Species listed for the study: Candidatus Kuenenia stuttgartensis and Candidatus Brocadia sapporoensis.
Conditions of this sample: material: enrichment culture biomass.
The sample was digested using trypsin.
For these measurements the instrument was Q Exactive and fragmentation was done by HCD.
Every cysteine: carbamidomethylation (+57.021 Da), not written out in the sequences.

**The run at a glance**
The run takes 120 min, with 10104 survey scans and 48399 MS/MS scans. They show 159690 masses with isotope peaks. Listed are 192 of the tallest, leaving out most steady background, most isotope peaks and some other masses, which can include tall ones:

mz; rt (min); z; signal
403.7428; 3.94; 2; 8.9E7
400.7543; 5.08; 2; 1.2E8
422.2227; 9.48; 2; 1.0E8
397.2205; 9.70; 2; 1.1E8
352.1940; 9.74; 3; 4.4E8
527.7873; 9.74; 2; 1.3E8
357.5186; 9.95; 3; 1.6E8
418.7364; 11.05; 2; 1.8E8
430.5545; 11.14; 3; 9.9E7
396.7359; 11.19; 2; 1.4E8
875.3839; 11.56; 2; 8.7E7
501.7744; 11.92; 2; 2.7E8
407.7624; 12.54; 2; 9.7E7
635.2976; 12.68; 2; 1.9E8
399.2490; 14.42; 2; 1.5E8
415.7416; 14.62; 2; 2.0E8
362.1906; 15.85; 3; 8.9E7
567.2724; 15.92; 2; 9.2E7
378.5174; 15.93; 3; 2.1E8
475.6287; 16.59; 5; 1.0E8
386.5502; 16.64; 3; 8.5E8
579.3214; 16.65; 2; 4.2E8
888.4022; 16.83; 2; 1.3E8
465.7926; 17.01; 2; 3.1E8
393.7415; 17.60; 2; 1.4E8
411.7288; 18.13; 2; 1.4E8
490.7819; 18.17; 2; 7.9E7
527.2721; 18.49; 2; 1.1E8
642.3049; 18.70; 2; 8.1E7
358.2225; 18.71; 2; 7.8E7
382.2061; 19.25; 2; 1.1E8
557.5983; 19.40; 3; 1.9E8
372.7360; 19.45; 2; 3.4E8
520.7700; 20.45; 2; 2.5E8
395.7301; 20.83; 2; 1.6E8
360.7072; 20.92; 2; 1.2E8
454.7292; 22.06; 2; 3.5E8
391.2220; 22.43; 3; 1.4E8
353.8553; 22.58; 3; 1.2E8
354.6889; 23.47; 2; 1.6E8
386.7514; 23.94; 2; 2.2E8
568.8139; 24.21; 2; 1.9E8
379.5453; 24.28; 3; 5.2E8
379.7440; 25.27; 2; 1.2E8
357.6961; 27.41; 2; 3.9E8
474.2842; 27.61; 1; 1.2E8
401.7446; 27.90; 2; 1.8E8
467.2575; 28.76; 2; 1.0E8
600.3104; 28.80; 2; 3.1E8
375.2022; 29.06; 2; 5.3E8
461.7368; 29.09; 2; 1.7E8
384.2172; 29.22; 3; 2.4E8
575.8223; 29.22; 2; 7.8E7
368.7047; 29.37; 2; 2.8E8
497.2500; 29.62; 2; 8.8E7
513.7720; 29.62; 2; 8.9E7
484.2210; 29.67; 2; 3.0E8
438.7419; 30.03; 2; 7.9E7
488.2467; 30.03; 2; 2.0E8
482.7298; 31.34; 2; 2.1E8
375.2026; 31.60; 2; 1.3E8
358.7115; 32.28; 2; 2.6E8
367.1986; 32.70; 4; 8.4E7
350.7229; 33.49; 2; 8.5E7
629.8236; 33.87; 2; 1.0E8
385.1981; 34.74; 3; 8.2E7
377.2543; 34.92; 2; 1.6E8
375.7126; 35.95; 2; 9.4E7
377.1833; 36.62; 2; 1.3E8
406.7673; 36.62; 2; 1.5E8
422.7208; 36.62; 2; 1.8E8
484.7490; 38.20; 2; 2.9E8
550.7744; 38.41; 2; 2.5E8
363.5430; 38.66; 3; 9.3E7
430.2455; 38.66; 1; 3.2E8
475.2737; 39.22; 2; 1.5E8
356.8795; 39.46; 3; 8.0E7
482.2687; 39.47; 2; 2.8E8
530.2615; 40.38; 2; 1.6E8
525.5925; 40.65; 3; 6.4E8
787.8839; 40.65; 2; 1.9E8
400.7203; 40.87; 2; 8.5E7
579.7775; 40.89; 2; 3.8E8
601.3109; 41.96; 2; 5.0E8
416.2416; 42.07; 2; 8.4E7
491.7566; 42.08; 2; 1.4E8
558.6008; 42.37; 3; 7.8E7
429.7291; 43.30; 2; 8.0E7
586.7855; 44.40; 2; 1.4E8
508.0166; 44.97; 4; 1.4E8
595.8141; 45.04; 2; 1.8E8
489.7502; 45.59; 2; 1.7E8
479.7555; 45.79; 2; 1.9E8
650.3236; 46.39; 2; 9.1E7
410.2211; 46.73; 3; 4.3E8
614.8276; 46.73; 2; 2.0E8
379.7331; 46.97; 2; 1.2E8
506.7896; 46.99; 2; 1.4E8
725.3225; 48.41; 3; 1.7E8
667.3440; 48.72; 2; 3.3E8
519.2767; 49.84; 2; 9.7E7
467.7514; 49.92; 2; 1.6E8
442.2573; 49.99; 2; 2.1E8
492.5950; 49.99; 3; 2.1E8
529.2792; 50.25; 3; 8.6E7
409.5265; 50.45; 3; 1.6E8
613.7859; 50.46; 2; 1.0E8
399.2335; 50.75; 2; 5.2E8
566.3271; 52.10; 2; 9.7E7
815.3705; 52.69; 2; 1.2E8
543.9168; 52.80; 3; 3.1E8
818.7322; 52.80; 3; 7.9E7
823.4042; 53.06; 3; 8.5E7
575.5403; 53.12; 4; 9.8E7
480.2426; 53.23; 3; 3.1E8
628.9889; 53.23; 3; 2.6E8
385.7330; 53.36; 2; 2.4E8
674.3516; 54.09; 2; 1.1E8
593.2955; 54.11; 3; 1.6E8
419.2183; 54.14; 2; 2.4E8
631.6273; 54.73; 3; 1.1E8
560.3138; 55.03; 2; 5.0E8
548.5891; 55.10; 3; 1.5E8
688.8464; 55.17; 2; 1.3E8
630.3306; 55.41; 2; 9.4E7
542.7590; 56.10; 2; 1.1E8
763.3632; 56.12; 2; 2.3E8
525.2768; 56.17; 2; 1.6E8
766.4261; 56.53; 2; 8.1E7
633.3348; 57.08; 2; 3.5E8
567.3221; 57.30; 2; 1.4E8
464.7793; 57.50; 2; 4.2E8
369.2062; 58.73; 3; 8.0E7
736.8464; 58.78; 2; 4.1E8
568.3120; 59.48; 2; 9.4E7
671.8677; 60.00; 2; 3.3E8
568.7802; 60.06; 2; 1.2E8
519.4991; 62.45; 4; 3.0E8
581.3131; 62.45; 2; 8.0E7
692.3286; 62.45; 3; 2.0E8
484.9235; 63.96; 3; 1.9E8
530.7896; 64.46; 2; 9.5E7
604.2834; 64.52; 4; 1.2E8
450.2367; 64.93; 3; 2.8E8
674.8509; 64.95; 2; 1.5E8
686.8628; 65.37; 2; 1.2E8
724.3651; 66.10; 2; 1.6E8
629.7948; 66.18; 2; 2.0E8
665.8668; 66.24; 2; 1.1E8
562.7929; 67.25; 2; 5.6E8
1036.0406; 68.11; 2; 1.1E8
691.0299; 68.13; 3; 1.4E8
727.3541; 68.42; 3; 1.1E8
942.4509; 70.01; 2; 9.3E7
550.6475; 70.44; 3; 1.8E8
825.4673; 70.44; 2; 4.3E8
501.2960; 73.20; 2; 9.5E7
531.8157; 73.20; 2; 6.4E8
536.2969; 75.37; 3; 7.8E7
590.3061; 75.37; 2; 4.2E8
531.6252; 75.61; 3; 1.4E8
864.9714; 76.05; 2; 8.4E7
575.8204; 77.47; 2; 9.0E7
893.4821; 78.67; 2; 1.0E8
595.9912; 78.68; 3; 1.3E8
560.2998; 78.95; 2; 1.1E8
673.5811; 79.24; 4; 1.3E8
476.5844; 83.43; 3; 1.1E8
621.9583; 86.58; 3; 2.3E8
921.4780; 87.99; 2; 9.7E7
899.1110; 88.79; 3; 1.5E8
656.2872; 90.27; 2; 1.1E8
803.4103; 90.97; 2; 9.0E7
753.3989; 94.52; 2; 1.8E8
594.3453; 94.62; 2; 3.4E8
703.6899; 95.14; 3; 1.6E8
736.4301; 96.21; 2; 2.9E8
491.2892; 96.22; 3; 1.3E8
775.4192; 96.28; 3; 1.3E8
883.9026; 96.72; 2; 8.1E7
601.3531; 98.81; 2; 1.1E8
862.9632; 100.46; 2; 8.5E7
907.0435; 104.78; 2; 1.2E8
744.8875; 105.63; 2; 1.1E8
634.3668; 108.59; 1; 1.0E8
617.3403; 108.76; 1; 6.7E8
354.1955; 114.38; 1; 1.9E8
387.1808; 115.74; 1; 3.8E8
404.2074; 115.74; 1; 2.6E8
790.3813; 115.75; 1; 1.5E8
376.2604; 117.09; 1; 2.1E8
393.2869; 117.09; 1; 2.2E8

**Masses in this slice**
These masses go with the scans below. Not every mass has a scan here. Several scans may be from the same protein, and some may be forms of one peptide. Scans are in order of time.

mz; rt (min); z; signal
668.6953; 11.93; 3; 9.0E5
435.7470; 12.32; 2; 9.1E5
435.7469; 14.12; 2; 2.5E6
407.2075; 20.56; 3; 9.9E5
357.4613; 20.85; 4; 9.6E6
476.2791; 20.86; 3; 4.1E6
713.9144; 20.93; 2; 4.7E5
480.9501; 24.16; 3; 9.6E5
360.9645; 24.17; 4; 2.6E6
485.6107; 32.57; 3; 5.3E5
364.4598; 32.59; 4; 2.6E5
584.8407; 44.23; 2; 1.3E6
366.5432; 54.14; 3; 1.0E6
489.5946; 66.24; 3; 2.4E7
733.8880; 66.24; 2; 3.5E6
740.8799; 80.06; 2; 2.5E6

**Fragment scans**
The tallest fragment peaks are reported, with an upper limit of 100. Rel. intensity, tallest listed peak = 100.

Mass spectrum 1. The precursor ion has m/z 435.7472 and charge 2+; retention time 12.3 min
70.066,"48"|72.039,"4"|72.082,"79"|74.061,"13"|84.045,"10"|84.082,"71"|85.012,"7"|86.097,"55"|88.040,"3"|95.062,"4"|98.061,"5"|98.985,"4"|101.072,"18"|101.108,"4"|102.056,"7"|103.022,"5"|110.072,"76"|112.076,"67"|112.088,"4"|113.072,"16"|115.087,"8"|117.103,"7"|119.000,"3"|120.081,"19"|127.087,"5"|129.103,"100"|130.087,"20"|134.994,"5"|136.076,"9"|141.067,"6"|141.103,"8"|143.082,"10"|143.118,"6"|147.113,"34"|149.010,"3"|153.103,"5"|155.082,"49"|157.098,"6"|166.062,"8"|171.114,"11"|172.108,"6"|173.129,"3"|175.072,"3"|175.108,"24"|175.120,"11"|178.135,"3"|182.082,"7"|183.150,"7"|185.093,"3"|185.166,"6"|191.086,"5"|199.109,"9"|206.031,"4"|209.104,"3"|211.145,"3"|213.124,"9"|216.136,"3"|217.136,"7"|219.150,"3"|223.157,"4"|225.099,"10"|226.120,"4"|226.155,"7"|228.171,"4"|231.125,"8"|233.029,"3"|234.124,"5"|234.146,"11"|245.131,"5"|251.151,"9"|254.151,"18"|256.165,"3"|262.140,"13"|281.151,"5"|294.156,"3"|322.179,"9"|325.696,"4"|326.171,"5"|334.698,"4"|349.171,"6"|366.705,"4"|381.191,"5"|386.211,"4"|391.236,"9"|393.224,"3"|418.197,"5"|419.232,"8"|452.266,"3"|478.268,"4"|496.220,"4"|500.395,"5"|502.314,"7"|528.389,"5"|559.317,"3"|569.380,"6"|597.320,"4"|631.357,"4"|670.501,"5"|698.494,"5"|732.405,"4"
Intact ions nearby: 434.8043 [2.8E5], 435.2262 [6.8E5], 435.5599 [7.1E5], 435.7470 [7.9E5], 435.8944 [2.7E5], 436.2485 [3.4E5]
Rank 1: VK(fo)HSPFK, speculative; (fo)-VKHSPFK, speculative
Source protein: Hydrazine synthase subunit gamma (kuste2860, Q1Q0T3, Kuenenia stuttgartiensis), if the peptide is right
Explained peaks under the best match: 147.113 = y(1), 391.236 = y(3), 478.268 = y(4), 386.211 = y(6) 2+, 256.165 = b(2), 393.224 = b(3), 129.103 = y(1)-H2O, 130.087 = y(1)-NH3, 231.125 = y(4)-NH3 2+, 597.320 = y(5)-H2O, 228.171 = a(2), 381.191 = int(K(fo)HS), 70.066 = imm. P, 72.082 = imm. V, 84.082 = imm. K-NH3, 101.108 = imm. K, 110.072 = imm. H, 120.081 = imm. F

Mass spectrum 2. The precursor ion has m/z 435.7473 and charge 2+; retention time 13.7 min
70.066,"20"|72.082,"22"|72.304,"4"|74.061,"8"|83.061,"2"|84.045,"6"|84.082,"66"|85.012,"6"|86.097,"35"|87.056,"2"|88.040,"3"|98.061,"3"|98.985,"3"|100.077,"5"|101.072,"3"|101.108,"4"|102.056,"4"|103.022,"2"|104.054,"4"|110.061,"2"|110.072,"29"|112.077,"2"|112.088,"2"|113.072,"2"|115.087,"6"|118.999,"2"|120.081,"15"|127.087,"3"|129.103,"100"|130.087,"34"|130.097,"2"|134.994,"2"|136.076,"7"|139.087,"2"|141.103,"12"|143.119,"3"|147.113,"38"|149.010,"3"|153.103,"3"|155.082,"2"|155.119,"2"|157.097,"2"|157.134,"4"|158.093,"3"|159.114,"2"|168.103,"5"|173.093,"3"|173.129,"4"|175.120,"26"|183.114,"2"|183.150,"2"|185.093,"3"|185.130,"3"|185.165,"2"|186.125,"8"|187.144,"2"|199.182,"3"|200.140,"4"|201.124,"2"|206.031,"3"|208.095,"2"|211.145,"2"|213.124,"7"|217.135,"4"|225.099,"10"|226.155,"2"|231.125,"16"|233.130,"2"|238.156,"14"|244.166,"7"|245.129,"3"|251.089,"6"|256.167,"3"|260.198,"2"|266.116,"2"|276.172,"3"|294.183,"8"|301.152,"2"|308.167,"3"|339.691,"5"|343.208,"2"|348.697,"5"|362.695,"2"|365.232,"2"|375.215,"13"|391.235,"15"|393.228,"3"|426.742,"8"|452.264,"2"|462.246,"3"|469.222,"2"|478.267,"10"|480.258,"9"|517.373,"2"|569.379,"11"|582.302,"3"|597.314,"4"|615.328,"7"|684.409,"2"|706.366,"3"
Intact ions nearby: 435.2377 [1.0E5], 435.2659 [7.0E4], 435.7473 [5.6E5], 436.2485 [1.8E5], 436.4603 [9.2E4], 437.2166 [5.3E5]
Rank 1: (fo)-VKHSPFK, fair; VK(fo)HSPFK, speculative
Source protein: Hydrazine synthase subunit gamma (kuste2860, Q1Q0T3, Kuenenia stuttgartiensis)
Explained peaks under the best match: 147.113 = y(1), 294.183 = y(2), 391.235 = y(3), 478.267 = y(4), 615.328 = y(5), 308.167 = y(5) 2+, 256.167 = b(2), 393.228 = b(3), 480.258 = b(4), 362.695 = b(6) 2+, 129.103 = y(1)-H2O, 130.087 = y(1)-NH3, 276.172 = y(2)-H2O, 231.125 = y(4)-NH3 2+, 597.314 = y(5)-H2O, 238.156 = b(2)-H2O, 375.215 = b(3)-H2O, 462.246 = b(4)-H2O, 706.366 = b(6)-H2O, 100.077 = a(1), 365.232 = a(3), 452.264 = a(4), 426.742 = p-H2O 2+, 469.222 = int(HSPF), 70.066 = imm. P, 72.082 = imm. V, 84.082 = imm. K-NH3, 101.108 = imm. K, 110.072 = imm. H, 120.081 = imm. F

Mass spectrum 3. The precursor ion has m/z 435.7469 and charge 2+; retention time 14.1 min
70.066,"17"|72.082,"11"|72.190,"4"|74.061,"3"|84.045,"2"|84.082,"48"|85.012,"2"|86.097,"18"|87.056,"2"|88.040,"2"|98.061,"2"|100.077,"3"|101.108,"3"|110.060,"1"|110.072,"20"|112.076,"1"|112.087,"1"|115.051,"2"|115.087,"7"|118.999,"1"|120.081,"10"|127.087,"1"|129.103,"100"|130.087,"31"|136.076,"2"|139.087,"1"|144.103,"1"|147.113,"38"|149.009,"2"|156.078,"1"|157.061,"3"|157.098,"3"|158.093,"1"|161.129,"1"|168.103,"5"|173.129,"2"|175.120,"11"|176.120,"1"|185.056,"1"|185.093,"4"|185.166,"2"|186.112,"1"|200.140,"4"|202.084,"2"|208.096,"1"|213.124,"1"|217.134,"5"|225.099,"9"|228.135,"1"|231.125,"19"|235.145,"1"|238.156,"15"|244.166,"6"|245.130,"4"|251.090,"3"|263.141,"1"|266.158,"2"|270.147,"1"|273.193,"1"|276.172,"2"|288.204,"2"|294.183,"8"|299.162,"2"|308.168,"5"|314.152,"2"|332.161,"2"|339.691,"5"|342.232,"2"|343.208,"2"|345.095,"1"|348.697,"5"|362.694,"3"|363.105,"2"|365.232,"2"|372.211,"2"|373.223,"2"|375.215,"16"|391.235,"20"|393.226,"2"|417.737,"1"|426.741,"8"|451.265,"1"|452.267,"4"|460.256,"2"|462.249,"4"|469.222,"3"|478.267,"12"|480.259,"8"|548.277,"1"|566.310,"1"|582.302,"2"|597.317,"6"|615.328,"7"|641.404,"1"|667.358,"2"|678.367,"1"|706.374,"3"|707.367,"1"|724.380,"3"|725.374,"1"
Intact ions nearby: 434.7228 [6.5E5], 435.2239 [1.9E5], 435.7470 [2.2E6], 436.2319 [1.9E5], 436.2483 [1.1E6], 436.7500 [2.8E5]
Rank 1: (fo)-VKHSPFK, good
Source protein: Hydrazine synthase subunit gamma (kuste2860, Q1Q0T3, Kuenenia stuttgartiensis)
Explained peaks: 147.113 = y(1), 294.183 = y(2), 391.235 = y(3), 478.267 = y(4), 615.328 = y(5), 308.168 = y(5) 2+, 372.211 = y(6) 2+, 393.226 = b(3), 480.259 = b(4), 724.380 = b(6), 362.694 = b(6) 2+, 129.103 = y(1)-H2O, 130.087 = y(1)-NH3, 276.172 = y(2)-H2O, 373.223 = y(3)-H2O, 460.256 = y(4)-H2O, 231.125 = y(4)-NH3 2+, 597.317 = y(5)-H2O, 299.162 = y(5)-H2O 2+, 238.156 = b(2)-H2O, 375.215 = b(3)-H2O, 462.249 = b(4)-H2O, 706.374 = b(6)-H2O, 100.077 = a(1), 365.232 = a(3), 452.267 = a(4), 426.741 = p-H2O 2+, 157.098 = int(SP-CO), 185.093 = int(SP), 217.134 = int(PF-CO), 225.099 = int(HS), 245.130 = int(PF), 314.152 = int(SPF-H2O), 332.161 = int(SPF), 469.222 = int(HSPF), 70.066 = imm. P, 72.082 = imm. V, 84.082 = imm. K-NH3, 101.108 = imm. K, 110.072 = imm. H, 120.081 = imm. F

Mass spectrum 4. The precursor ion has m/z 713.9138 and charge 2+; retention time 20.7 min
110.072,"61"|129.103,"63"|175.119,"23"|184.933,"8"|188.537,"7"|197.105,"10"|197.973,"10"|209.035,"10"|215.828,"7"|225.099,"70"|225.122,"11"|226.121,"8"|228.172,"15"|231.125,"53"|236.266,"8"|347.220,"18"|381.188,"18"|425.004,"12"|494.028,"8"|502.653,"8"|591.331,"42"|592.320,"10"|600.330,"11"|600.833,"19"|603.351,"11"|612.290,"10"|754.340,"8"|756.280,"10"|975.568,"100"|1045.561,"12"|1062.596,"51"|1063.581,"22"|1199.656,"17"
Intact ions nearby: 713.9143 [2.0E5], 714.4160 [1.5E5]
Rank 1: VKHSPFKSELVR, good
Source protein: Hydrazine synthase subunit gamma (kuste2860, Q1Q0T3, Kuenenia stuttgartiensis)
Explained peaks: 175.119 = y(1), 603.351 = y(5), 975.568 = y(8), 1062.596 = y(9), 1199.656 = y(10), 600.330 = y(10) 2+, 228.172 = b(2), 1045.561 = y(9)-NH3, 591.331 = y(10)-H2O 2+, 347.220 = b(3)-H2O, 197.105 = int(HS-CO), 225.099 = int(HS), 110.072 = imm. H

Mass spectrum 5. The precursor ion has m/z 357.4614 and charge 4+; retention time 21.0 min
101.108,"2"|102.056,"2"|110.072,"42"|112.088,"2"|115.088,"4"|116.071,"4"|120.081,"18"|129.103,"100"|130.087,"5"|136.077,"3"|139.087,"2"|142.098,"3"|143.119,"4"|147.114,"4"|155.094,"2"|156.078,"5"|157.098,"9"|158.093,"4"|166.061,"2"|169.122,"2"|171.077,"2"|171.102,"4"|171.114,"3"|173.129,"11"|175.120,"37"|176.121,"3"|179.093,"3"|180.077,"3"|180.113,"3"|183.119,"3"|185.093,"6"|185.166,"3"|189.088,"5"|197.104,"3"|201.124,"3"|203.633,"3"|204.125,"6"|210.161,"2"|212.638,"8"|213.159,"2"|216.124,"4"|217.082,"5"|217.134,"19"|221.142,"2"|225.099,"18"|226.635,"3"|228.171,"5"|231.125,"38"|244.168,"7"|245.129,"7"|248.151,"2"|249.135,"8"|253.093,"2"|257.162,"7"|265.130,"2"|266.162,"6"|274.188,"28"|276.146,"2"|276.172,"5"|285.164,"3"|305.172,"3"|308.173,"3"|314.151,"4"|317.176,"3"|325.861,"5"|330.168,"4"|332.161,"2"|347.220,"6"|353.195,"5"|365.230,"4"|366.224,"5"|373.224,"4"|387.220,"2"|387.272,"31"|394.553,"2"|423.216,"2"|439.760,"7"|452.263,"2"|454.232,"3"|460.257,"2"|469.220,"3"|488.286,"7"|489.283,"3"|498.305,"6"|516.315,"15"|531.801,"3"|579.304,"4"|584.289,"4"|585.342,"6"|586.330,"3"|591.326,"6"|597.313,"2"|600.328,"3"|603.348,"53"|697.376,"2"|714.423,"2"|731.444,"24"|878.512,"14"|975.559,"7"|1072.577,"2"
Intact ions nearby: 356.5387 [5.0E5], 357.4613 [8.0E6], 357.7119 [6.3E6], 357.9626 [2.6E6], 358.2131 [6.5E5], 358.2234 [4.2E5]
Same neutral mass as scan 4, in a different charge state and at about the same time. Shared peaks include scan 4's b(2), y(1), y(5), y(8) and y(10) 2+.
Rank 1: VKHSPFKSELVR, firm
Source protein: Hydrazine synthase subunit gamma (kuste2860, Q1Q0T3, Kuenenia stuttgartiensis)
Explained peaks: 175.120 = y(1), 274.188 = y(2), 387.272 = y(3), 516.315 = y(4), 603.348 = y(5), 731.444 = y(6), 366.224 = y(6) 2+, 878.512 = y(7), 439.760 = y(7) 2+, 975.559 = y(8), 488.286 = y(8) 2+, 325.861 = y(8) 3+, 531.801 = y(9) 2+, 600.328 = y(10) 2+, 228.171 = b(2), 365.230 = b(3), 183.119 = b(3) 2+, 452.263 = b(4), 226.635 = b(4) 2+, 158.093 = y(1)-NH3, 257.162 = y(2)-NH3, 498.305 = y(4)-H2O, 585.342 = y(5)-H2O, 591.326 = y(10)-H2O 2+, 210.161 = b(2)-H2O, 347.220 = b(3)-H2O, 157.098 = int(SP-CO), 185.093 = int(SP), 185.166 = int(LV-CO), 189.088 = int(SE-CO), 197.104 = int(HS-CO), 213.159 = int(LV), 217.082 = int(SE), 217.134 = int(PF-CO), 225.099 = int(HS), 245.129 = int(PF), 266.162 = int(KH), 276.172 = int(FK), 314.151 = int(SPF-H2O), 330.168 = int(SEL), 332.161 = int(SPF), 353.195 = int(KHS), 373.224 = int(PFK), 460.257 = int(SPFK), 469.220 = int(HSPF), 101.108 = imm. K, 102.056 = imm. E, 110.072 = imm. H, 112.088 = imm. R-NH3, 120.081 = imm. F, 176.121 = y(1) 13C

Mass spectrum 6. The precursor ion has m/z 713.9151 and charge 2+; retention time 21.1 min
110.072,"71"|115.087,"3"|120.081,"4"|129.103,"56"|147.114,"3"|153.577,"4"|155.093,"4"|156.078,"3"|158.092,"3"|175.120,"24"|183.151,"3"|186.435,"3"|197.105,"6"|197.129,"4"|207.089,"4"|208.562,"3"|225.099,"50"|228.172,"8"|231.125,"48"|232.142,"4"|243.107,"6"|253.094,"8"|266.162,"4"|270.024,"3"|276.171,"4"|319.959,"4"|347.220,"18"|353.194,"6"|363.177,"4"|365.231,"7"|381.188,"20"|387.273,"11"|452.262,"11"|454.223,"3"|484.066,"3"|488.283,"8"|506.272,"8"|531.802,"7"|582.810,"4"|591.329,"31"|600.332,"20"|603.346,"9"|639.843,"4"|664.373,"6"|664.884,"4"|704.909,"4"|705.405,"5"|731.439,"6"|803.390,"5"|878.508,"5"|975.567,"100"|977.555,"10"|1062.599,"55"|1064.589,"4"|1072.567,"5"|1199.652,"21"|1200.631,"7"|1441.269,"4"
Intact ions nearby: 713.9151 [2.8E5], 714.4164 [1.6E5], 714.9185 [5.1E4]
The same neutral mass as scan 5, in a different charge state and at about the same time. Shared peaks include that scan's y(3), y(5), y(6), y(7), y(8), y(8) 2+, y(9) 2+ and y(10) 2+.
Rank 1: VKHSPFKSELVR, firm
Source protein: Hydrazine synthase subunit gamma (kuste2860, Q1Q0T3, Kuenenia stuttgartiensis)
Explained peaks: 175.120 = y(1), 387.273 = y(3), 603.346 = y(5), 731.439 = y(6), 878.508 = y(7), 975.567 = y(8), 488.283 = y(8) 2+, 1062.599 = y(9), 531.802 = y(9) 2+, 1199.652 = y(10), 600.332 = y(10) 2+, 664.373 = y(11) 2+, 228.172 = b(2), 365.231 = b(3), 452.262 = b(4), 158.092 = y(1)-NH3, 591.329 = y(10)-H2O 2+, 347.220 = b(3)-H2O, 704.909 = p-H2O 2+, 705.405 = p-NH3 2+, 197.105 = int(HS-CO), 207.089 = int(HS-H2O), 225.099 = int(HS), 266.162 = int(KH), 276.171 = int(FK), 353.194 = int(KHS), 110.072 = imm. H, 120.081 = imm. F

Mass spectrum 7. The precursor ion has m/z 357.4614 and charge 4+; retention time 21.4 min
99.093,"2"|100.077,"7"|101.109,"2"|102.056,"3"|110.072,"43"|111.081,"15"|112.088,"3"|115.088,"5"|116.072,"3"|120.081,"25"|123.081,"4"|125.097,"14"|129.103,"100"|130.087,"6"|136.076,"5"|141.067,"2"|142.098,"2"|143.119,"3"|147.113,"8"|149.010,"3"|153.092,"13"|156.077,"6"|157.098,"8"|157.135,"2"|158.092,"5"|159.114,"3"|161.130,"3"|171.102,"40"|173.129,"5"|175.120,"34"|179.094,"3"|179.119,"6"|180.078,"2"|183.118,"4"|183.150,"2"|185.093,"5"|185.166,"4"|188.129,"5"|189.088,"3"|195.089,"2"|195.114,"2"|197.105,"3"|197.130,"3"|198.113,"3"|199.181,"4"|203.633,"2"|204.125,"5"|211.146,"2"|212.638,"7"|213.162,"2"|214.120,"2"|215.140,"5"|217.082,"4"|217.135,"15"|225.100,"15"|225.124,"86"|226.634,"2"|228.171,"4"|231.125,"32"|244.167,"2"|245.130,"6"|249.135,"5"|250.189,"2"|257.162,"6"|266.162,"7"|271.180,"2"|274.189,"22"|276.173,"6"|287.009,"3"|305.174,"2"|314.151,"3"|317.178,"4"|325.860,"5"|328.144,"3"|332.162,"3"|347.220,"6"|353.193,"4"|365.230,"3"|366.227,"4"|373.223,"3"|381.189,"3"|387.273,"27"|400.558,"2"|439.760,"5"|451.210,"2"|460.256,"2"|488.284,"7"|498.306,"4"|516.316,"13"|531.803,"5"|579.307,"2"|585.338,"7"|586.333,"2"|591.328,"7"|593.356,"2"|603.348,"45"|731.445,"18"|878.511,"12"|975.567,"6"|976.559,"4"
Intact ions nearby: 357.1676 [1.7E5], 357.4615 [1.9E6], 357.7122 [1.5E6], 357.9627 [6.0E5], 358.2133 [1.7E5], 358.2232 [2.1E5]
Same precursor as scan 5 and at about the same time. Recurring here: scan 5's y(6), y(6) 2+, y(7), y(7) 2+, y(8), y(8) 2+, y(8) 3+ and y(9) 2+.
Rank 1: VKHSPFKSELVR, firm
Source protein: Hydrazine synthase subunit gamma (kuste2860, Q1Q0T3, Kuenenia stuttgartiensis)
Explained peaks: 175.120 = y(1), 274.189 = y(2), 387.273 = y(3), 516.316 = y(4), 603.348 = y(5), 731.445 = y(6), 366.227 = y(6) 2+, 878.511 = y(7), 439.760 = y(7) 2+, 975.567 = y(8), 488.284 = y(8) 2+, 325.860 = y(8) 3+, 531.803 = y(9) 2+, 400.558 = y(10) 3+, 228.171 = b(2), 365.230 = b(3), 183.118 = b(3) 2+, 226.634 = b(4) 2+, 158.092 = y(1)-NH3, 257.162 = y(2)-NH3, 498.306 = y(4)-H2O, 585.338 = y(5)-H2O, 591.328 = y(10)-H2O 2+, 211.146 = b(2)-NH3, 347.220 = b(3)-H2O, 314.151 = int(SPF-H2O), 332.162 = int(SPF), 353.193 = int(KHS), 373.223 = int(PFK), 460.256 = int(SPFK), 101.109 = imm. K, 102.056 = imm. E, 110.072 = imm. H, 112.088 = imm. R-NH3, 120.081 = imm. F

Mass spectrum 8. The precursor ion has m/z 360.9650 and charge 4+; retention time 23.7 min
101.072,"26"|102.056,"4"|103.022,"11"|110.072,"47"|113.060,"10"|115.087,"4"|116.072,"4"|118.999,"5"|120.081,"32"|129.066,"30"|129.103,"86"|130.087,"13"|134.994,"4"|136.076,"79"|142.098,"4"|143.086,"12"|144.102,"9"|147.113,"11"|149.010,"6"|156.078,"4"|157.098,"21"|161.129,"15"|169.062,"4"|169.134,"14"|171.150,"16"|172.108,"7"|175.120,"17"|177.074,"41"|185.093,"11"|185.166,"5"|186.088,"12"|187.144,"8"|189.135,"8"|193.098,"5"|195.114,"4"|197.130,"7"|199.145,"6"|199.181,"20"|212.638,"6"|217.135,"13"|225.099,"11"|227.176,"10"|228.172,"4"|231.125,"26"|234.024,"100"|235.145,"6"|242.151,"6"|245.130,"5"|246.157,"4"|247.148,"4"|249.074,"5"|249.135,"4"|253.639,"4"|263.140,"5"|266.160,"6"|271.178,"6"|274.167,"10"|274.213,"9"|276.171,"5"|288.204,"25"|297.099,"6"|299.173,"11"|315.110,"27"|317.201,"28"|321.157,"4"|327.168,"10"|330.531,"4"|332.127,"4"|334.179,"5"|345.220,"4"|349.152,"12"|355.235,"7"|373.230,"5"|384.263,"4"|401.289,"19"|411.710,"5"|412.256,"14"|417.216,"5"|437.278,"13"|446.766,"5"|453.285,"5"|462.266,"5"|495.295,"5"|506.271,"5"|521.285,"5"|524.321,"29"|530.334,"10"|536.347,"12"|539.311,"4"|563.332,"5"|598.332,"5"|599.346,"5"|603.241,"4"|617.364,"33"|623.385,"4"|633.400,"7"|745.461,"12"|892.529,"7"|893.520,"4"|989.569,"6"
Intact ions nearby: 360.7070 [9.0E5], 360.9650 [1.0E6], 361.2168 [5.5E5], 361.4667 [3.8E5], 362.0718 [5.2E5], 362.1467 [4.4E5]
Against scan 5, this peptide measures about 14.01 Da heavier. The peaks in common include scan 5's b(2). Moved by the same mass: that scan's y(1) to 189.135, y(2) to 288.204, y(3) to 401.289, y(4) to 530.334, y(5) to 617.364.
Rank 1: VKHSPFKSELVR(me), good
Source protein: Hydrazine synthase subunit gamma (kuste2860, Q1Q0T3, Kuenenia stuttgartiensis)
Explained peaks: 189.135 = y(1), 288.204 = y(2), 401.289 = y(3), 530.334 = y(4), 617.364 = y(5), 745.461 = y(6), 373.230 = y(6) 2+, 892.529 = y(7), 446.766 = y(7) 2+, 989.569 = y(8), 495.295 = y(8) 2+, 330.531 = y(8) 3+, 228.172 = b(2), 172.108 = y(1)-NH3, 271.178 = y(2)-NH3, 384.263 = y(3)-NH3, 599.346 = y(5)-H2O, 598.332 = y(10)-H2O 2+, 266.160 = b(5)-H2O 2+, 102.056 = imm. E, 110.072 = imm. H, 120.081 = imm. F

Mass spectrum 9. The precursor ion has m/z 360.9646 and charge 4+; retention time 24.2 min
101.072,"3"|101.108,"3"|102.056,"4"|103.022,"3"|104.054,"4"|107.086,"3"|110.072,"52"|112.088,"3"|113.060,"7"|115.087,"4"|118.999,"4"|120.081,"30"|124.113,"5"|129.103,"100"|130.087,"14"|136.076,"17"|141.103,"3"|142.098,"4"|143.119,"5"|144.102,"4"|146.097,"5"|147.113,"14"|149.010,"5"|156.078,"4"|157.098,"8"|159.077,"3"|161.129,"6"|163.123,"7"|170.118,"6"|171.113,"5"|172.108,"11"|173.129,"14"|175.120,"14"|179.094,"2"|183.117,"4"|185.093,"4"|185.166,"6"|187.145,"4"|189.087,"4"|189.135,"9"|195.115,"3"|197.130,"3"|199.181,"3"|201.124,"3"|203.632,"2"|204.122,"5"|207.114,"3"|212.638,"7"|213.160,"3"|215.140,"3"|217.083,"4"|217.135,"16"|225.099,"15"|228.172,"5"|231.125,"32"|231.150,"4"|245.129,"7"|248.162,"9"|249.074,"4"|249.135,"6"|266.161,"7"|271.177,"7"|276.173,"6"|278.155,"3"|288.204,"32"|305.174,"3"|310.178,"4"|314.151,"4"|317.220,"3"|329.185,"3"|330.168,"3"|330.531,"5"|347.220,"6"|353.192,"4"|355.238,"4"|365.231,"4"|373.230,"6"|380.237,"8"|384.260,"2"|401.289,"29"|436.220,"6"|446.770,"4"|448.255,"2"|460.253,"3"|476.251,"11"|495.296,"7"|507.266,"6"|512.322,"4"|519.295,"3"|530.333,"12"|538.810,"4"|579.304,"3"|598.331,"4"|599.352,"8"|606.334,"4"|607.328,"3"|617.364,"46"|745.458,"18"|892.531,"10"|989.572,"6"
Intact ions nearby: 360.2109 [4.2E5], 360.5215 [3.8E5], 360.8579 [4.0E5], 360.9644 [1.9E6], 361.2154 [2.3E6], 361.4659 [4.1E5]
Same precursor as scan 8 and at about the same time. Recurring here: scan 8's y(5), y(6), y(6) 2+, y(7), y(7) 2+, y(8), y(8) 2+ and y(8) 3+.
Rank 1: VKHSPFKSELVR(me), good
Source protein: Hydrazine synthase subunit gamma (kuste2860, Q1Q0T3, Kuenenia stuttgartiensis)
Explained peaks: 189.135 = y(1), 288.204 = y(2), 401.289 = y(3), 530.333 = y(4), 617.364 = y(5), 745.458 = y(6), 373.230 = y(6) 2+, 892.531 = y(7), 446.770 = y(7) 2+, 989.572 = y(8), 495.296 = y(8) 2+, 330.531 = y(8) 3+, 538.810 = y(9) 2+, 228.172 = b(2), 365.231 = b(3), 183.117 = b(3) 2+, 172.108 = y(1)-NH3, 271.177 = y(2)-NH3, 384.260 = y(3)-NH3, 512.322 = y(4)-H2O, 599.352 = y(5)-H2O, 598.331 = y(10)-H2O 2+, 347.220 = b(3)-H2O, 330.168 = int(SEL), 353.192 = int(KHS), 460.253 = int(SPFK), 101.108 = imm. K, 102.056 = imm. E, 110.072 = imm. H, 120.081 = imm. F

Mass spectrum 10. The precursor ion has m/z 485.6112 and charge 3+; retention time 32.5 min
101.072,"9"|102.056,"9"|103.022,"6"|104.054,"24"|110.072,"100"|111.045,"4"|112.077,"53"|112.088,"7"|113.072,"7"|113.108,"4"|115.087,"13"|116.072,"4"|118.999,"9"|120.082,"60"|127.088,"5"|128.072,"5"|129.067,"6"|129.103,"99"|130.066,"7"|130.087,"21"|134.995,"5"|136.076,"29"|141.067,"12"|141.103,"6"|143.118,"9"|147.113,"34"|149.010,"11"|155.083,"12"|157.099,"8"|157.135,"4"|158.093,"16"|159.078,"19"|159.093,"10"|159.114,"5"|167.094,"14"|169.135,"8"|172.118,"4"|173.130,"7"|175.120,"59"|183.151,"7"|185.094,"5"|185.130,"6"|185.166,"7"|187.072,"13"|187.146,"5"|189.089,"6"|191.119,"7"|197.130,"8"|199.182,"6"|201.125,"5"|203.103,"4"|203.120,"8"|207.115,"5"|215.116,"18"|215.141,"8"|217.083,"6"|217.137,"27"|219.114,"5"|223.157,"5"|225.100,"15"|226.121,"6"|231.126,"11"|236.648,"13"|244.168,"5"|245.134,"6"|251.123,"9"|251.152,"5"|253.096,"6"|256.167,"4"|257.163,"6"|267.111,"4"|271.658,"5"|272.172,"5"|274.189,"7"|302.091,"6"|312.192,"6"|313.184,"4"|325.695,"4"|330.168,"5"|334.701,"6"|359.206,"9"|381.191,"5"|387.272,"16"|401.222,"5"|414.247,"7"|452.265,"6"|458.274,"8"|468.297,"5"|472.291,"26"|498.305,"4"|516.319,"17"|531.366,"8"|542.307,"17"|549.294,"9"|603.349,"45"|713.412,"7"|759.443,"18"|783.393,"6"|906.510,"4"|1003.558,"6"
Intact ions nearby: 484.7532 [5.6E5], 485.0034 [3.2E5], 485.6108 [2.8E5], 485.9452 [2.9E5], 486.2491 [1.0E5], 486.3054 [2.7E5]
Relative to scan 5, this peptide measures about 28.00 Da heavier. Recurring here: that scan's b(4), y(1), y(2), y(3), y(4) and y(5). Shifted by that mass: scan 5's y(6) to 759.443, y(7) to 906.510, y(8) to 1003.558.
Rank 1: VKHSPFK(fo)SELVR, good
Source protein: Hydrazine synthase subunit gamma (kuste2860, Q1Q0T3, Kuenenia stuttgartiensis)
Explained peaks: 175.120 = y(1), 274.189 = y(2), 387.272 = y(3), 516.319 = y(4), 603.349 = y(5), 759.443 = y(6), 906.510 = y(7), 1003.558 = y(8), 452.265 = b(4), 158.093 = y(1)-NH3, 257.163 = y(2)-NH3, 498.305 = y(4)-H2O, 330.168 = int(SEL), 401.222 = int(PFK(fo)), 102.056 = imm. E, 110.072 = imm. H, 112.088 = imm. R-NH3, 120.082 = imm. F

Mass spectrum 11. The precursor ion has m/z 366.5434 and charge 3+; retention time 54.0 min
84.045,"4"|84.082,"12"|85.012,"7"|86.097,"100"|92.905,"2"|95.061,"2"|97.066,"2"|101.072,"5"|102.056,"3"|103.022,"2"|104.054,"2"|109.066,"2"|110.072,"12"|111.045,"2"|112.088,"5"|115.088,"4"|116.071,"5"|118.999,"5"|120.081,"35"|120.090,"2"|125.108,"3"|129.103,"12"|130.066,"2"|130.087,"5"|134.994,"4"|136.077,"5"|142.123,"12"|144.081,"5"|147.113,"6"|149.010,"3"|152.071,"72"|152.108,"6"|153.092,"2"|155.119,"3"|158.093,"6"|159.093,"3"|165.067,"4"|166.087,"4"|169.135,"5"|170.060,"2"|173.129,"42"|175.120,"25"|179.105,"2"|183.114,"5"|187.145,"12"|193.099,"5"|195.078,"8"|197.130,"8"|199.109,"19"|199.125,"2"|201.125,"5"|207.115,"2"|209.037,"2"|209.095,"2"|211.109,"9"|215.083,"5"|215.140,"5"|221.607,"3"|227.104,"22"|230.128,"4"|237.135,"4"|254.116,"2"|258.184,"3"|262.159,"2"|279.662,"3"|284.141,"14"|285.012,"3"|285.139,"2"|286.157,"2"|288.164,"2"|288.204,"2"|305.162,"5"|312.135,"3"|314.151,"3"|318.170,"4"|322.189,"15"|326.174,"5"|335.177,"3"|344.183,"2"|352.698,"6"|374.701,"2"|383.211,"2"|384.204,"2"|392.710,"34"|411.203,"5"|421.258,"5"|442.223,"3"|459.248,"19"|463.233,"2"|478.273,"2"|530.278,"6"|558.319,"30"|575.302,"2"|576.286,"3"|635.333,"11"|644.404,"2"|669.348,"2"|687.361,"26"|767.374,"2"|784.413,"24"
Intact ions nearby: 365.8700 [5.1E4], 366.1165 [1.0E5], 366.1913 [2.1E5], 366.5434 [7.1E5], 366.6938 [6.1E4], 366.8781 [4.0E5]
Rank 1: LTVPEVHFR, firm
Source protein: Hydrazine synthase subunit gamma (kuste2860, Q1Q0T3, Kuenenia stuttgartiensis)
Explained peaks: 175.120 = y(1), 322.189 = y(2), 459.248 = y(3), 230.128 = y(3) 2+, 558.319 = y(4), 279.662 = y(4) 2+, 687.361 = y(5), 344.183 = y(5) 2+, 784.413 = y(6), 392.710 = y(6) 2+, 215.140 = b(2), 158.093 = y(1)-NH3, 305.162 = y(2)-NH3, 442.223 = y(3)-NH3, 669.348 = y(5)-H2O, 335.177 = y(5)-H2O 2+, 197.130 = b(2)-H2O, 187.145 = a(2), 173.129 = int(TV-CO), 183.114 = int(TV-H2O), 199.109 = int(PE-CO), 201.125 = int(TV), 209.095 = int(PE-H2O), 227.104 = int(PE), 237.135 = int(VH), 326.174 = int(VPE), 384.204 = int(VHF), 463.233 = int(PEVH), 84.045 = imm. E-H2O, 86.097 = imm. L/I, 102.056 = imm. E, 110.072 = imm. H, 112.088 = imm. R-NH3, 120.081 = imm. F

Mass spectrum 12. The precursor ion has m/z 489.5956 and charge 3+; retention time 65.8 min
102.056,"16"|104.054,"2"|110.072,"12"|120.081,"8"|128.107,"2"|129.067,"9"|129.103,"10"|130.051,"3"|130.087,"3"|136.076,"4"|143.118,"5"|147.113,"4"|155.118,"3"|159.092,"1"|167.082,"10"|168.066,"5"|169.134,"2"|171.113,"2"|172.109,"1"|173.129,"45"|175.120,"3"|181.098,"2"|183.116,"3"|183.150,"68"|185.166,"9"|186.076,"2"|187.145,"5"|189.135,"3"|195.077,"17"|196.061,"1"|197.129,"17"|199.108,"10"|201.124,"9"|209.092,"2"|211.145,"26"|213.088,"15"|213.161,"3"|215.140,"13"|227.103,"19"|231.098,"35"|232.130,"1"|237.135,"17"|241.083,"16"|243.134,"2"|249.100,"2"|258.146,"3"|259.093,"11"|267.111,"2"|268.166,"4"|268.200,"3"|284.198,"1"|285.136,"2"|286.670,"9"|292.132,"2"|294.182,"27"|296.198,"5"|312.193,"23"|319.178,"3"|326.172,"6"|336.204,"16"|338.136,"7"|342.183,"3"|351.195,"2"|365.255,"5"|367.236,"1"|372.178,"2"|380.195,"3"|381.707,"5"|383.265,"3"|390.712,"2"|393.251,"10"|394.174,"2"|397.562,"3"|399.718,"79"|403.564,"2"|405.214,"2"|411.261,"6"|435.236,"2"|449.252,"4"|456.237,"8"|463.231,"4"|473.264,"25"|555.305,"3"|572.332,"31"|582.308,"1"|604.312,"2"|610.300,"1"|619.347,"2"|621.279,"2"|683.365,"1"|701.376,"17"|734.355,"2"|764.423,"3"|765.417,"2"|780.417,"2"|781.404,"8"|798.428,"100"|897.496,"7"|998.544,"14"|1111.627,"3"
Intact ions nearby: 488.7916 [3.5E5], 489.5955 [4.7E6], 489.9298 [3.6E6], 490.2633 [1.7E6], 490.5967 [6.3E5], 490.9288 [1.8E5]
Rank 1: EEPLTVPEVHFR(me), good
Source protein: Hydrazine synthase subunit gamma (kuste2860, Q1Q0T3, Kuenenia stuttgartiensis)
Explained peaks: 189.135 = y(1), 336.204 = y(2), 473.264 = y(3), 237.135 = y(3) 2+, 572.332 = y(4), 286.670 = y(4) 2+, 701.376 = y(5), 351.195 = y(5) 2+, 798.428 = y(6), 399.718 = y(6) 2+, 897.496 = y(7), 449.252 = y(7) 2+, 998.544 = y(8), 1111.627 = y(9), 403.564 = y(10) 3+, 259.093 = b(2), 172.109 = y(1)-NH3, 319.178 = y(2)-NH3, 456.237 = y(3)-NH3, 555.305 = y(4)-NH3, 683.365 = y(5)-H2O, 342.183 = y(5)-H2O 2+, 780.417 = y(6)-H2O, 781.404 = y(6)-NH3, 390.712 = y(6)-H2O 2+, 241.083 = b(2)-H2O, 338.136 = b(3)-H2O, 102.056 = a(1), 231.098 = a(2), 169.134 = int(VP-CO), 173.129 = int(TV-CO), 183.150 = int(PL-CO), 187.145 = int(LT-CO), 197.129 = int(VP), 199.108 = int(EP-CO), 201.124 = int(TV), 209.092 = int(EP-H2O), 211.145 = int(PL), 215.140 = int(LT), 227.103 = int(EP), 285.136 = int(HF), 294.182 = int(PLT-H2O), 312.193 = int(PLT), 326.172 = int(VPE), 411.261 = int(PLTV), 463.231 = int(PEVH), 610.300 = int(PEVHF), 110.072 = imm. H, 120.081 = imm. F

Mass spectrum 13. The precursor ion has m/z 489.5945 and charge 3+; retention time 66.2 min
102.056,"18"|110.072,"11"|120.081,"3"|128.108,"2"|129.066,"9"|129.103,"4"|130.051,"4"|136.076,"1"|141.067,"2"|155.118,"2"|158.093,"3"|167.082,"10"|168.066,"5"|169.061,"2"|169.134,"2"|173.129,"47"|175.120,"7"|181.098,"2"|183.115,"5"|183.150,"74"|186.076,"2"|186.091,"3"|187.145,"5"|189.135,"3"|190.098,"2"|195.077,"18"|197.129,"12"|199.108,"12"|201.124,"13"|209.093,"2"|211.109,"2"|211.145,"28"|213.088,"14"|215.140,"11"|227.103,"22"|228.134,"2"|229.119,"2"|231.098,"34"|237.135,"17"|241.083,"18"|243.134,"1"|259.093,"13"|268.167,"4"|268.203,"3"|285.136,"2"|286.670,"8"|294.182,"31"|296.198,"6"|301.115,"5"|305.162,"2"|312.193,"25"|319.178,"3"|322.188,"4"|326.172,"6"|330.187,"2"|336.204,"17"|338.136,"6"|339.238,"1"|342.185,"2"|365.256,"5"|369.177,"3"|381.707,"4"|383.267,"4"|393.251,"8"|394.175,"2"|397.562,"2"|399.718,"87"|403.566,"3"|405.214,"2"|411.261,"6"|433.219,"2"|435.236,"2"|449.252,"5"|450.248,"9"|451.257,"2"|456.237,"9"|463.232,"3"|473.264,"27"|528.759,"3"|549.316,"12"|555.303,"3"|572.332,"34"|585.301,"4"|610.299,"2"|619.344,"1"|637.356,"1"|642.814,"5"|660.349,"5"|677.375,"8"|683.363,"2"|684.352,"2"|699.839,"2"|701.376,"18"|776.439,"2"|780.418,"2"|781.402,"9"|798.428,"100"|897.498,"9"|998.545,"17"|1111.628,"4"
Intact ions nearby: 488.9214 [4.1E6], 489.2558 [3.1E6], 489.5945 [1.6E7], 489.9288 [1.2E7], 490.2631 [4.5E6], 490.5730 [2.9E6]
Same precursor as scan 12 and at about the same time. The peaks in common include scan 12's y(5), y(6), y(6) 2+, y(7), y(7) 2+, y(8), y(9) and y(10) 3+.
Rank 1: EEPLTVPEVHFR(me), fair
Source protein: Hydrazine synthase subunit gamma (kuste2860, Q1Q0T3, Kuenenia stuttgartiensis), if the peptide is right
Explained peaks: 189.135 = y(1), 336.204 = y(2), 473.264 = y(3), 237.135 = y(3) 2+, 572.332 = y(4), 286.670 = y(4) 2+, 701.376 = y(5), 798.428 = y(6), 399.718 = y(6) 2+, 897.498 = y(7), 449.252 = y(7) 2+, 998.545 = y(8), 1111.628 = y(9), 403.566 = y(10) 3+, 259.093 = b(2), 319.178 = y(2)-NH3, 456.237 = y(3)-NH3, 555.303 = y(4)-NH3, 683.363 = y(5)-H2O, 684.352 = y(5)-NH3, 342.185 = y(5)-H2O 2+, 780.418 = y(6)-H2O, 781.402 = y(6)-NH3, 241.083 = b(2)-H2O, 338.136 = b(3)-H2O, 102.056 = a(1), 231.098 = a(2), 169.134 = int(VP-CO), 173.129 = int(TV-CO), 183.115 = int(TV-H2O), 183.150 = int(PL-CO), 187.145 = int(LT-CO), 197.129 = int(VP), 199.108 = int(EP-CO), 201.124 = int(TV), 209.093 = int(EP-H2O), 211.109 = int(EV-H2O), 211.145 = int(PL), 215.140 = int(LT), 227.103 = int(EP), 229.119 = int(EV), 285.136 = int(HF), 294.182 = int(PLT-H2O), 312.193 = int(PLT), 326.172 = int(VPE), 411.261 = int(PLTV), 463.232 = int(PEVH), 610.299 = int(PEVHF), 637.356 = int(PLTVPE), 110.072 = imm. H, 120.081 = imm. F

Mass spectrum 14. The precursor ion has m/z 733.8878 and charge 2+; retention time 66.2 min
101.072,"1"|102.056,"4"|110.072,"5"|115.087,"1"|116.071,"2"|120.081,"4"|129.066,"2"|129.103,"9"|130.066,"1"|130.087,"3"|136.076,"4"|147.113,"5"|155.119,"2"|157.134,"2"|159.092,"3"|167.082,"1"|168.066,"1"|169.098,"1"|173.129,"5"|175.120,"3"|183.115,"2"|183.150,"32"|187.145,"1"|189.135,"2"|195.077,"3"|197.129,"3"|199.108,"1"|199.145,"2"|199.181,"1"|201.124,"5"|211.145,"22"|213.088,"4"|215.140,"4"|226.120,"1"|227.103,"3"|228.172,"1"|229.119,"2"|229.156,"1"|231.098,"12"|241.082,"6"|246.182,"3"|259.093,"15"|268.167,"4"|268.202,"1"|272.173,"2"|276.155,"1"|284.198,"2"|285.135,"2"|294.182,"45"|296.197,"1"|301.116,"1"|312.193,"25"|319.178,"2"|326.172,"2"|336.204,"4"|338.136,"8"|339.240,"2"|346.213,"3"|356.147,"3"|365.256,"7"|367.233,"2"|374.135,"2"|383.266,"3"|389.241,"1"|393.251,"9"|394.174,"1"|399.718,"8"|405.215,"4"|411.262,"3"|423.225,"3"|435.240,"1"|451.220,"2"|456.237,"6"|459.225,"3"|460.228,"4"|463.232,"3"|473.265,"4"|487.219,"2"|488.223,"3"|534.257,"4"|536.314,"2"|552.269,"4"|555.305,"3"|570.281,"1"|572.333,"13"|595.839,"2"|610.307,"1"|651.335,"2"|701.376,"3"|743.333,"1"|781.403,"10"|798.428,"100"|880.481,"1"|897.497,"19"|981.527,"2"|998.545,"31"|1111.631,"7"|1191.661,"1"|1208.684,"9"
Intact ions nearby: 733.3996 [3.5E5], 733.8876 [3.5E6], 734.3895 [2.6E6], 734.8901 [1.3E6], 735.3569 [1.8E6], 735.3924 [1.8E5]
Same neutral mass as scan 12, in a different charge state and at about the same time. Shared peaks include scan 12's y(3), y(4), y(5), y(6), y(6) 2+, y(7), y(8) and y(9).
Rank 1: EEPLTVPEVHFR(me), good
Source protein: Hydrazine synthase subunit gamma (kuste2860, Q1Q0T3, Kuenenia stuttgartiensis)
Explained peaks: 189.135 = y(1), 336.204 = y(2), 473.265 = y(3), 572.333 = y(4), 701.376 = y(5), 798.428 = y(6), 399.718 = y(6) 2+, 897.497 = y(7), 998.545 = y(8), 1111.631 = y(9), 1208.684 = y(10), 259.093 = b(2), 356.147 = b(3), 570.281 = b(5), 319.178 = y(2)-NH3, 456.237 = y(3)-NH3, 555.305 = y(4)-NH3, 781.403 = y(6)-NH3, 981.527 = y(8)-NH3, 1191.661 = y(10)-NH3, 595.839 = y(10)-H2O 2+, 241.082 = b(2)-H2O, 338.136 = b(3)-H2O, 451.220 = b(4)-H2O, 552.269 = b(5)-H2O, 651.335 = b(6)-H2O, 102.056 = a(1), 231.098 = a(2), 173.129 = int(TV-CO), 183.115 = int(TV-H2O), 183.150 = int(PL-CO), 187.145 = int(LT-CO), 197.129 = int(VP), 199.108 = int(EP-CO), 201.124 = int(TV), 211.145 = int(PL), 215.140 = int(LT), 227.103 = int(EP), 229.119 = int(EV), 285.135 = int(HF), 294.182 = int(PLT-H2O), 312.193 = int(PLT), 326.172 = int(VPE), 411.262 = int(PLTV), 463.232 = int(PEVH), 110.072 = imm. H, 120.081 = imm. F

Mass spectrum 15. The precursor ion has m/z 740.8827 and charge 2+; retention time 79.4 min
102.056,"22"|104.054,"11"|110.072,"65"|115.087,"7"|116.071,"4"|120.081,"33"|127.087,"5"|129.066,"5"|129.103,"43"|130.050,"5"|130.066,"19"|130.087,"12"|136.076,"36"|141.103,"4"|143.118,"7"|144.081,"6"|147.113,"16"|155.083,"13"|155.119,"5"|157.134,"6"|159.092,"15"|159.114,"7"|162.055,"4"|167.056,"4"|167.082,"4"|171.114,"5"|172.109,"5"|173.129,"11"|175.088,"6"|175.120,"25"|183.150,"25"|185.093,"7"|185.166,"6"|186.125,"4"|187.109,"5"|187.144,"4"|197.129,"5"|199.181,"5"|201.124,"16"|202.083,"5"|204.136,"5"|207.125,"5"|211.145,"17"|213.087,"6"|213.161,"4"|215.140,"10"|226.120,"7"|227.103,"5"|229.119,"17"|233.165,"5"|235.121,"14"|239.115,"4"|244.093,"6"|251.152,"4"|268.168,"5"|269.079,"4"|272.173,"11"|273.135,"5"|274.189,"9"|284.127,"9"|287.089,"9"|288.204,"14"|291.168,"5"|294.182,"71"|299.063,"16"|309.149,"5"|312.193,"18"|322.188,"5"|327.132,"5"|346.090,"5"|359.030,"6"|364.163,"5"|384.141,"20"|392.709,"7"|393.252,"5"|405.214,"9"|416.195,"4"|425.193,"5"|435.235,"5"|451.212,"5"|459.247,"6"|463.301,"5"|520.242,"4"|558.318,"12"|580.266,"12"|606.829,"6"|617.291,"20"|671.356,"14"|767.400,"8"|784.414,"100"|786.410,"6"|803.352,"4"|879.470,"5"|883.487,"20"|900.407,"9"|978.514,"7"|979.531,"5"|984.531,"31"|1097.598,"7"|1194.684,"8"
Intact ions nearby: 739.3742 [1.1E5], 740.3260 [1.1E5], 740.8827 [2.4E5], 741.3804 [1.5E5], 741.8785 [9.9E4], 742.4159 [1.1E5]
Against scan 11, the neutral mass is about 383.14 Da heavier. The peaks in common include scan 11's y(1), y(2), y(3), y(4), y(6) and y(6) 2+.
Rank 1: (fo)-EEPLTVPEVHFR, fair
Source protein: Hydrazine synthase subunit gamma (kuste2860, Q1Q0T3, Kuenenia stuttgartiensis), if the peptide is right
Explained peaks: 175.120 = y(1), 322.188 = y(2), 459.247 = y(3), 558.318 = y(4), 784.414 = y(6), 392.709 = y(6) 2+, 883.487 = y(7), 984.531 = y(8), 1097.598 = y(9), 1194.684 = y(10), 287.089 = b(2), 384.141 = b(3), 767.400 = y(6)-NH3, 269.079 = b(2)-H2O, 580.266 = b(5)-H2O, 130.050 = a(1), 294.182 = int(PLT-H2O), 312.193 = int(PLT), 102.056 = imm. E, 110.072 = imm. H, 120.081 = imm. F

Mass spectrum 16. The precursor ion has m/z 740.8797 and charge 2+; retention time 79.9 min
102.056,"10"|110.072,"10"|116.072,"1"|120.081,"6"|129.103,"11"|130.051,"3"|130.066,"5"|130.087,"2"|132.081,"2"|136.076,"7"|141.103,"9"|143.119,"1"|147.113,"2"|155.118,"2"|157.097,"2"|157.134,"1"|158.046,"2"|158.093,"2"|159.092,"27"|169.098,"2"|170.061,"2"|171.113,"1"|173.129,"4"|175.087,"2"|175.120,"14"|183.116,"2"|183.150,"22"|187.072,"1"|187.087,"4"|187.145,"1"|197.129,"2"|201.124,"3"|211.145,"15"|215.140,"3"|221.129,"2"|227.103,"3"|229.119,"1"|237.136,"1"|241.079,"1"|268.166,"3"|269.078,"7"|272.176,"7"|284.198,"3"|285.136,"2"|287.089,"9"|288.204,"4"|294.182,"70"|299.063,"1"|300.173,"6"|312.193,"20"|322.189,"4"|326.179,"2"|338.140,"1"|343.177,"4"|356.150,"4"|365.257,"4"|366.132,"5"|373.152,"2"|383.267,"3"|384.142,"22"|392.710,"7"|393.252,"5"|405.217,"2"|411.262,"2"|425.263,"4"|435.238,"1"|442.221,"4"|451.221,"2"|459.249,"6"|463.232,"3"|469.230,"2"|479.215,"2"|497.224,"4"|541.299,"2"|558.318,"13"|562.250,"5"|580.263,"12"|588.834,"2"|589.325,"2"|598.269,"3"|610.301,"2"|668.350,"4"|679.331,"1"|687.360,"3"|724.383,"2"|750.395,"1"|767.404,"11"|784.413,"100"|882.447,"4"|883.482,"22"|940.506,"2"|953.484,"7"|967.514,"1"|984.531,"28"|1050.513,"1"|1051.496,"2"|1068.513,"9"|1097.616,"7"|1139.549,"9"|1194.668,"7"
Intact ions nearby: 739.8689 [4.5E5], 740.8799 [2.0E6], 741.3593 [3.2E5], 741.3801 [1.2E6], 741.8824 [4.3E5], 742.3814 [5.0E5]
Against scan 11, this peptide measures about 383.14 Da heavier. The peaks in common include that scan's y(1), y(2), y(3), y(4), y(5), y(6) and y(6) 2+. Moved by the same mass: that scan's b(2) to 598.269 (b(5) here).
Rank 1: (fo)-EEPLTVPEVHFR, fair
Source protein: Hydrazine synthase subunit gamma (kuste2860, Q1Q0T3, Kuenenia stuttgartiensis), if the peptide is right
Explained peaks: 175.120 = y(1), 322.189 = y(2), 459.249 = y(3), 558.318 = y(4), 687.360 = y(5), 784.413 = y(6), 392.710 = y(6) 2+, 883.482 = y(7), 984.531 = y(8), 1097.616 = y(9), 1194.668 = y(10), 158.046 = b(1), 287.089 = b(2), 384.142 = b(3), 497.224 = b(4), 598.269 = b(5), 158.093 = y(1)-NH3, 442.221 = y(3)-NH3, 588.834 = y(10)-H2O 2+, 589.325 = y(10)-NH3 2+, 269.078 = b(2)-H2O, 366.132 = b(3)-H2O, 479.215 = b(4)-H2O, 580.263 = b(5)-H2O, 679.331 = b(6)-H2O, 130.051 = a(1), 356.150 = a(3), 469.230 = a(4), 173.129 = int(TV-CO), 183.116 = int(TV-H2O), 183.150 = int(PL-CO), 187.145 = int(LT-CO), 197.129 = int(VP), 201.124 = int(TV), 211.145 = int(PL), 215.140 = int(LT), 227.103 = int(EP), 229.119 = int(EV), 237.136 = int(VH), 285.136 = int(HF), 294.182 = int(PLT-H2O), 312.193 = int(PLT), 411.262 = int(PLTV), 463.232 = int(PEVH), 610.301 = int(PEVHF), 102.056 = imm. E, 110.072 = imm. H, 120.081 = imm. F

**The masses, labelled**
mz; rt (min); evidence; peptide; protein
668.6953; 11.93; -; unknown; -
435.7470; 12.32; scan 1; VK(fo)HSPFK (only a guess); kuste2860, if the peptide is right
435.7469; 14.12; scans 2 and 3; (fo)-VKHSPFK; kuste2860
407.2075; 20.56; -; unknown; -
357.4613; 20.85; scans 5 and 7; VKHSPFKSELVR; kuste2860
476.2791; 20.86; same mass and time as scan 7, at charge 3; VKHSPFKSELVR; kuste2860
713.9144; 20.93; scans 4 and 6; VKHSPFKSELVR; kuste2860
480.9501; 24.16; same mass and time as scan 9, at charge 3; VKHSPFKSELVR(me); kuste2860
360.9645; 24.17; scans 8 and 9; VKHSPFKSELVR(me); kuste2860
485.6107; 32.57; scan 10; VKHSPFK(fo)SELVR; kuste2860
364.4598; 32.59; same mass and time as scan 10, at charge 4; VKHSPFK(fo)SELVR; kuste2860
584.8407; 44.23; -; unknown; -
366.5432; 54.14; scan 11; LTVPEVHFR; kuste2860
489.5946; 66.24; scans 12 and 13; EEPLTVPEVHFR(me); kuste2860
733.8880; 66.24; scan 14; EEPLTVPEVHFR(me); kuste2860
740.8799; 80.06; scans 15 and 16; (fo)-EEPLTVPEVHFR (uncertain); kuste2860, if the peptide is right

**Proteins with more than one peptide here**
- Scans 2, 3, 4, 5, 6, 7, 8, 9, 10, 11, 12 and 14: 4 peptides of Hydrazine synthase subunit gamma (kuste2860, Q1Q0T3, Kuenenia stuttgartiensis). These scans cover residues 60-83 of its 353 residues. Scans 1, 13, 15 and 16 may belong here too.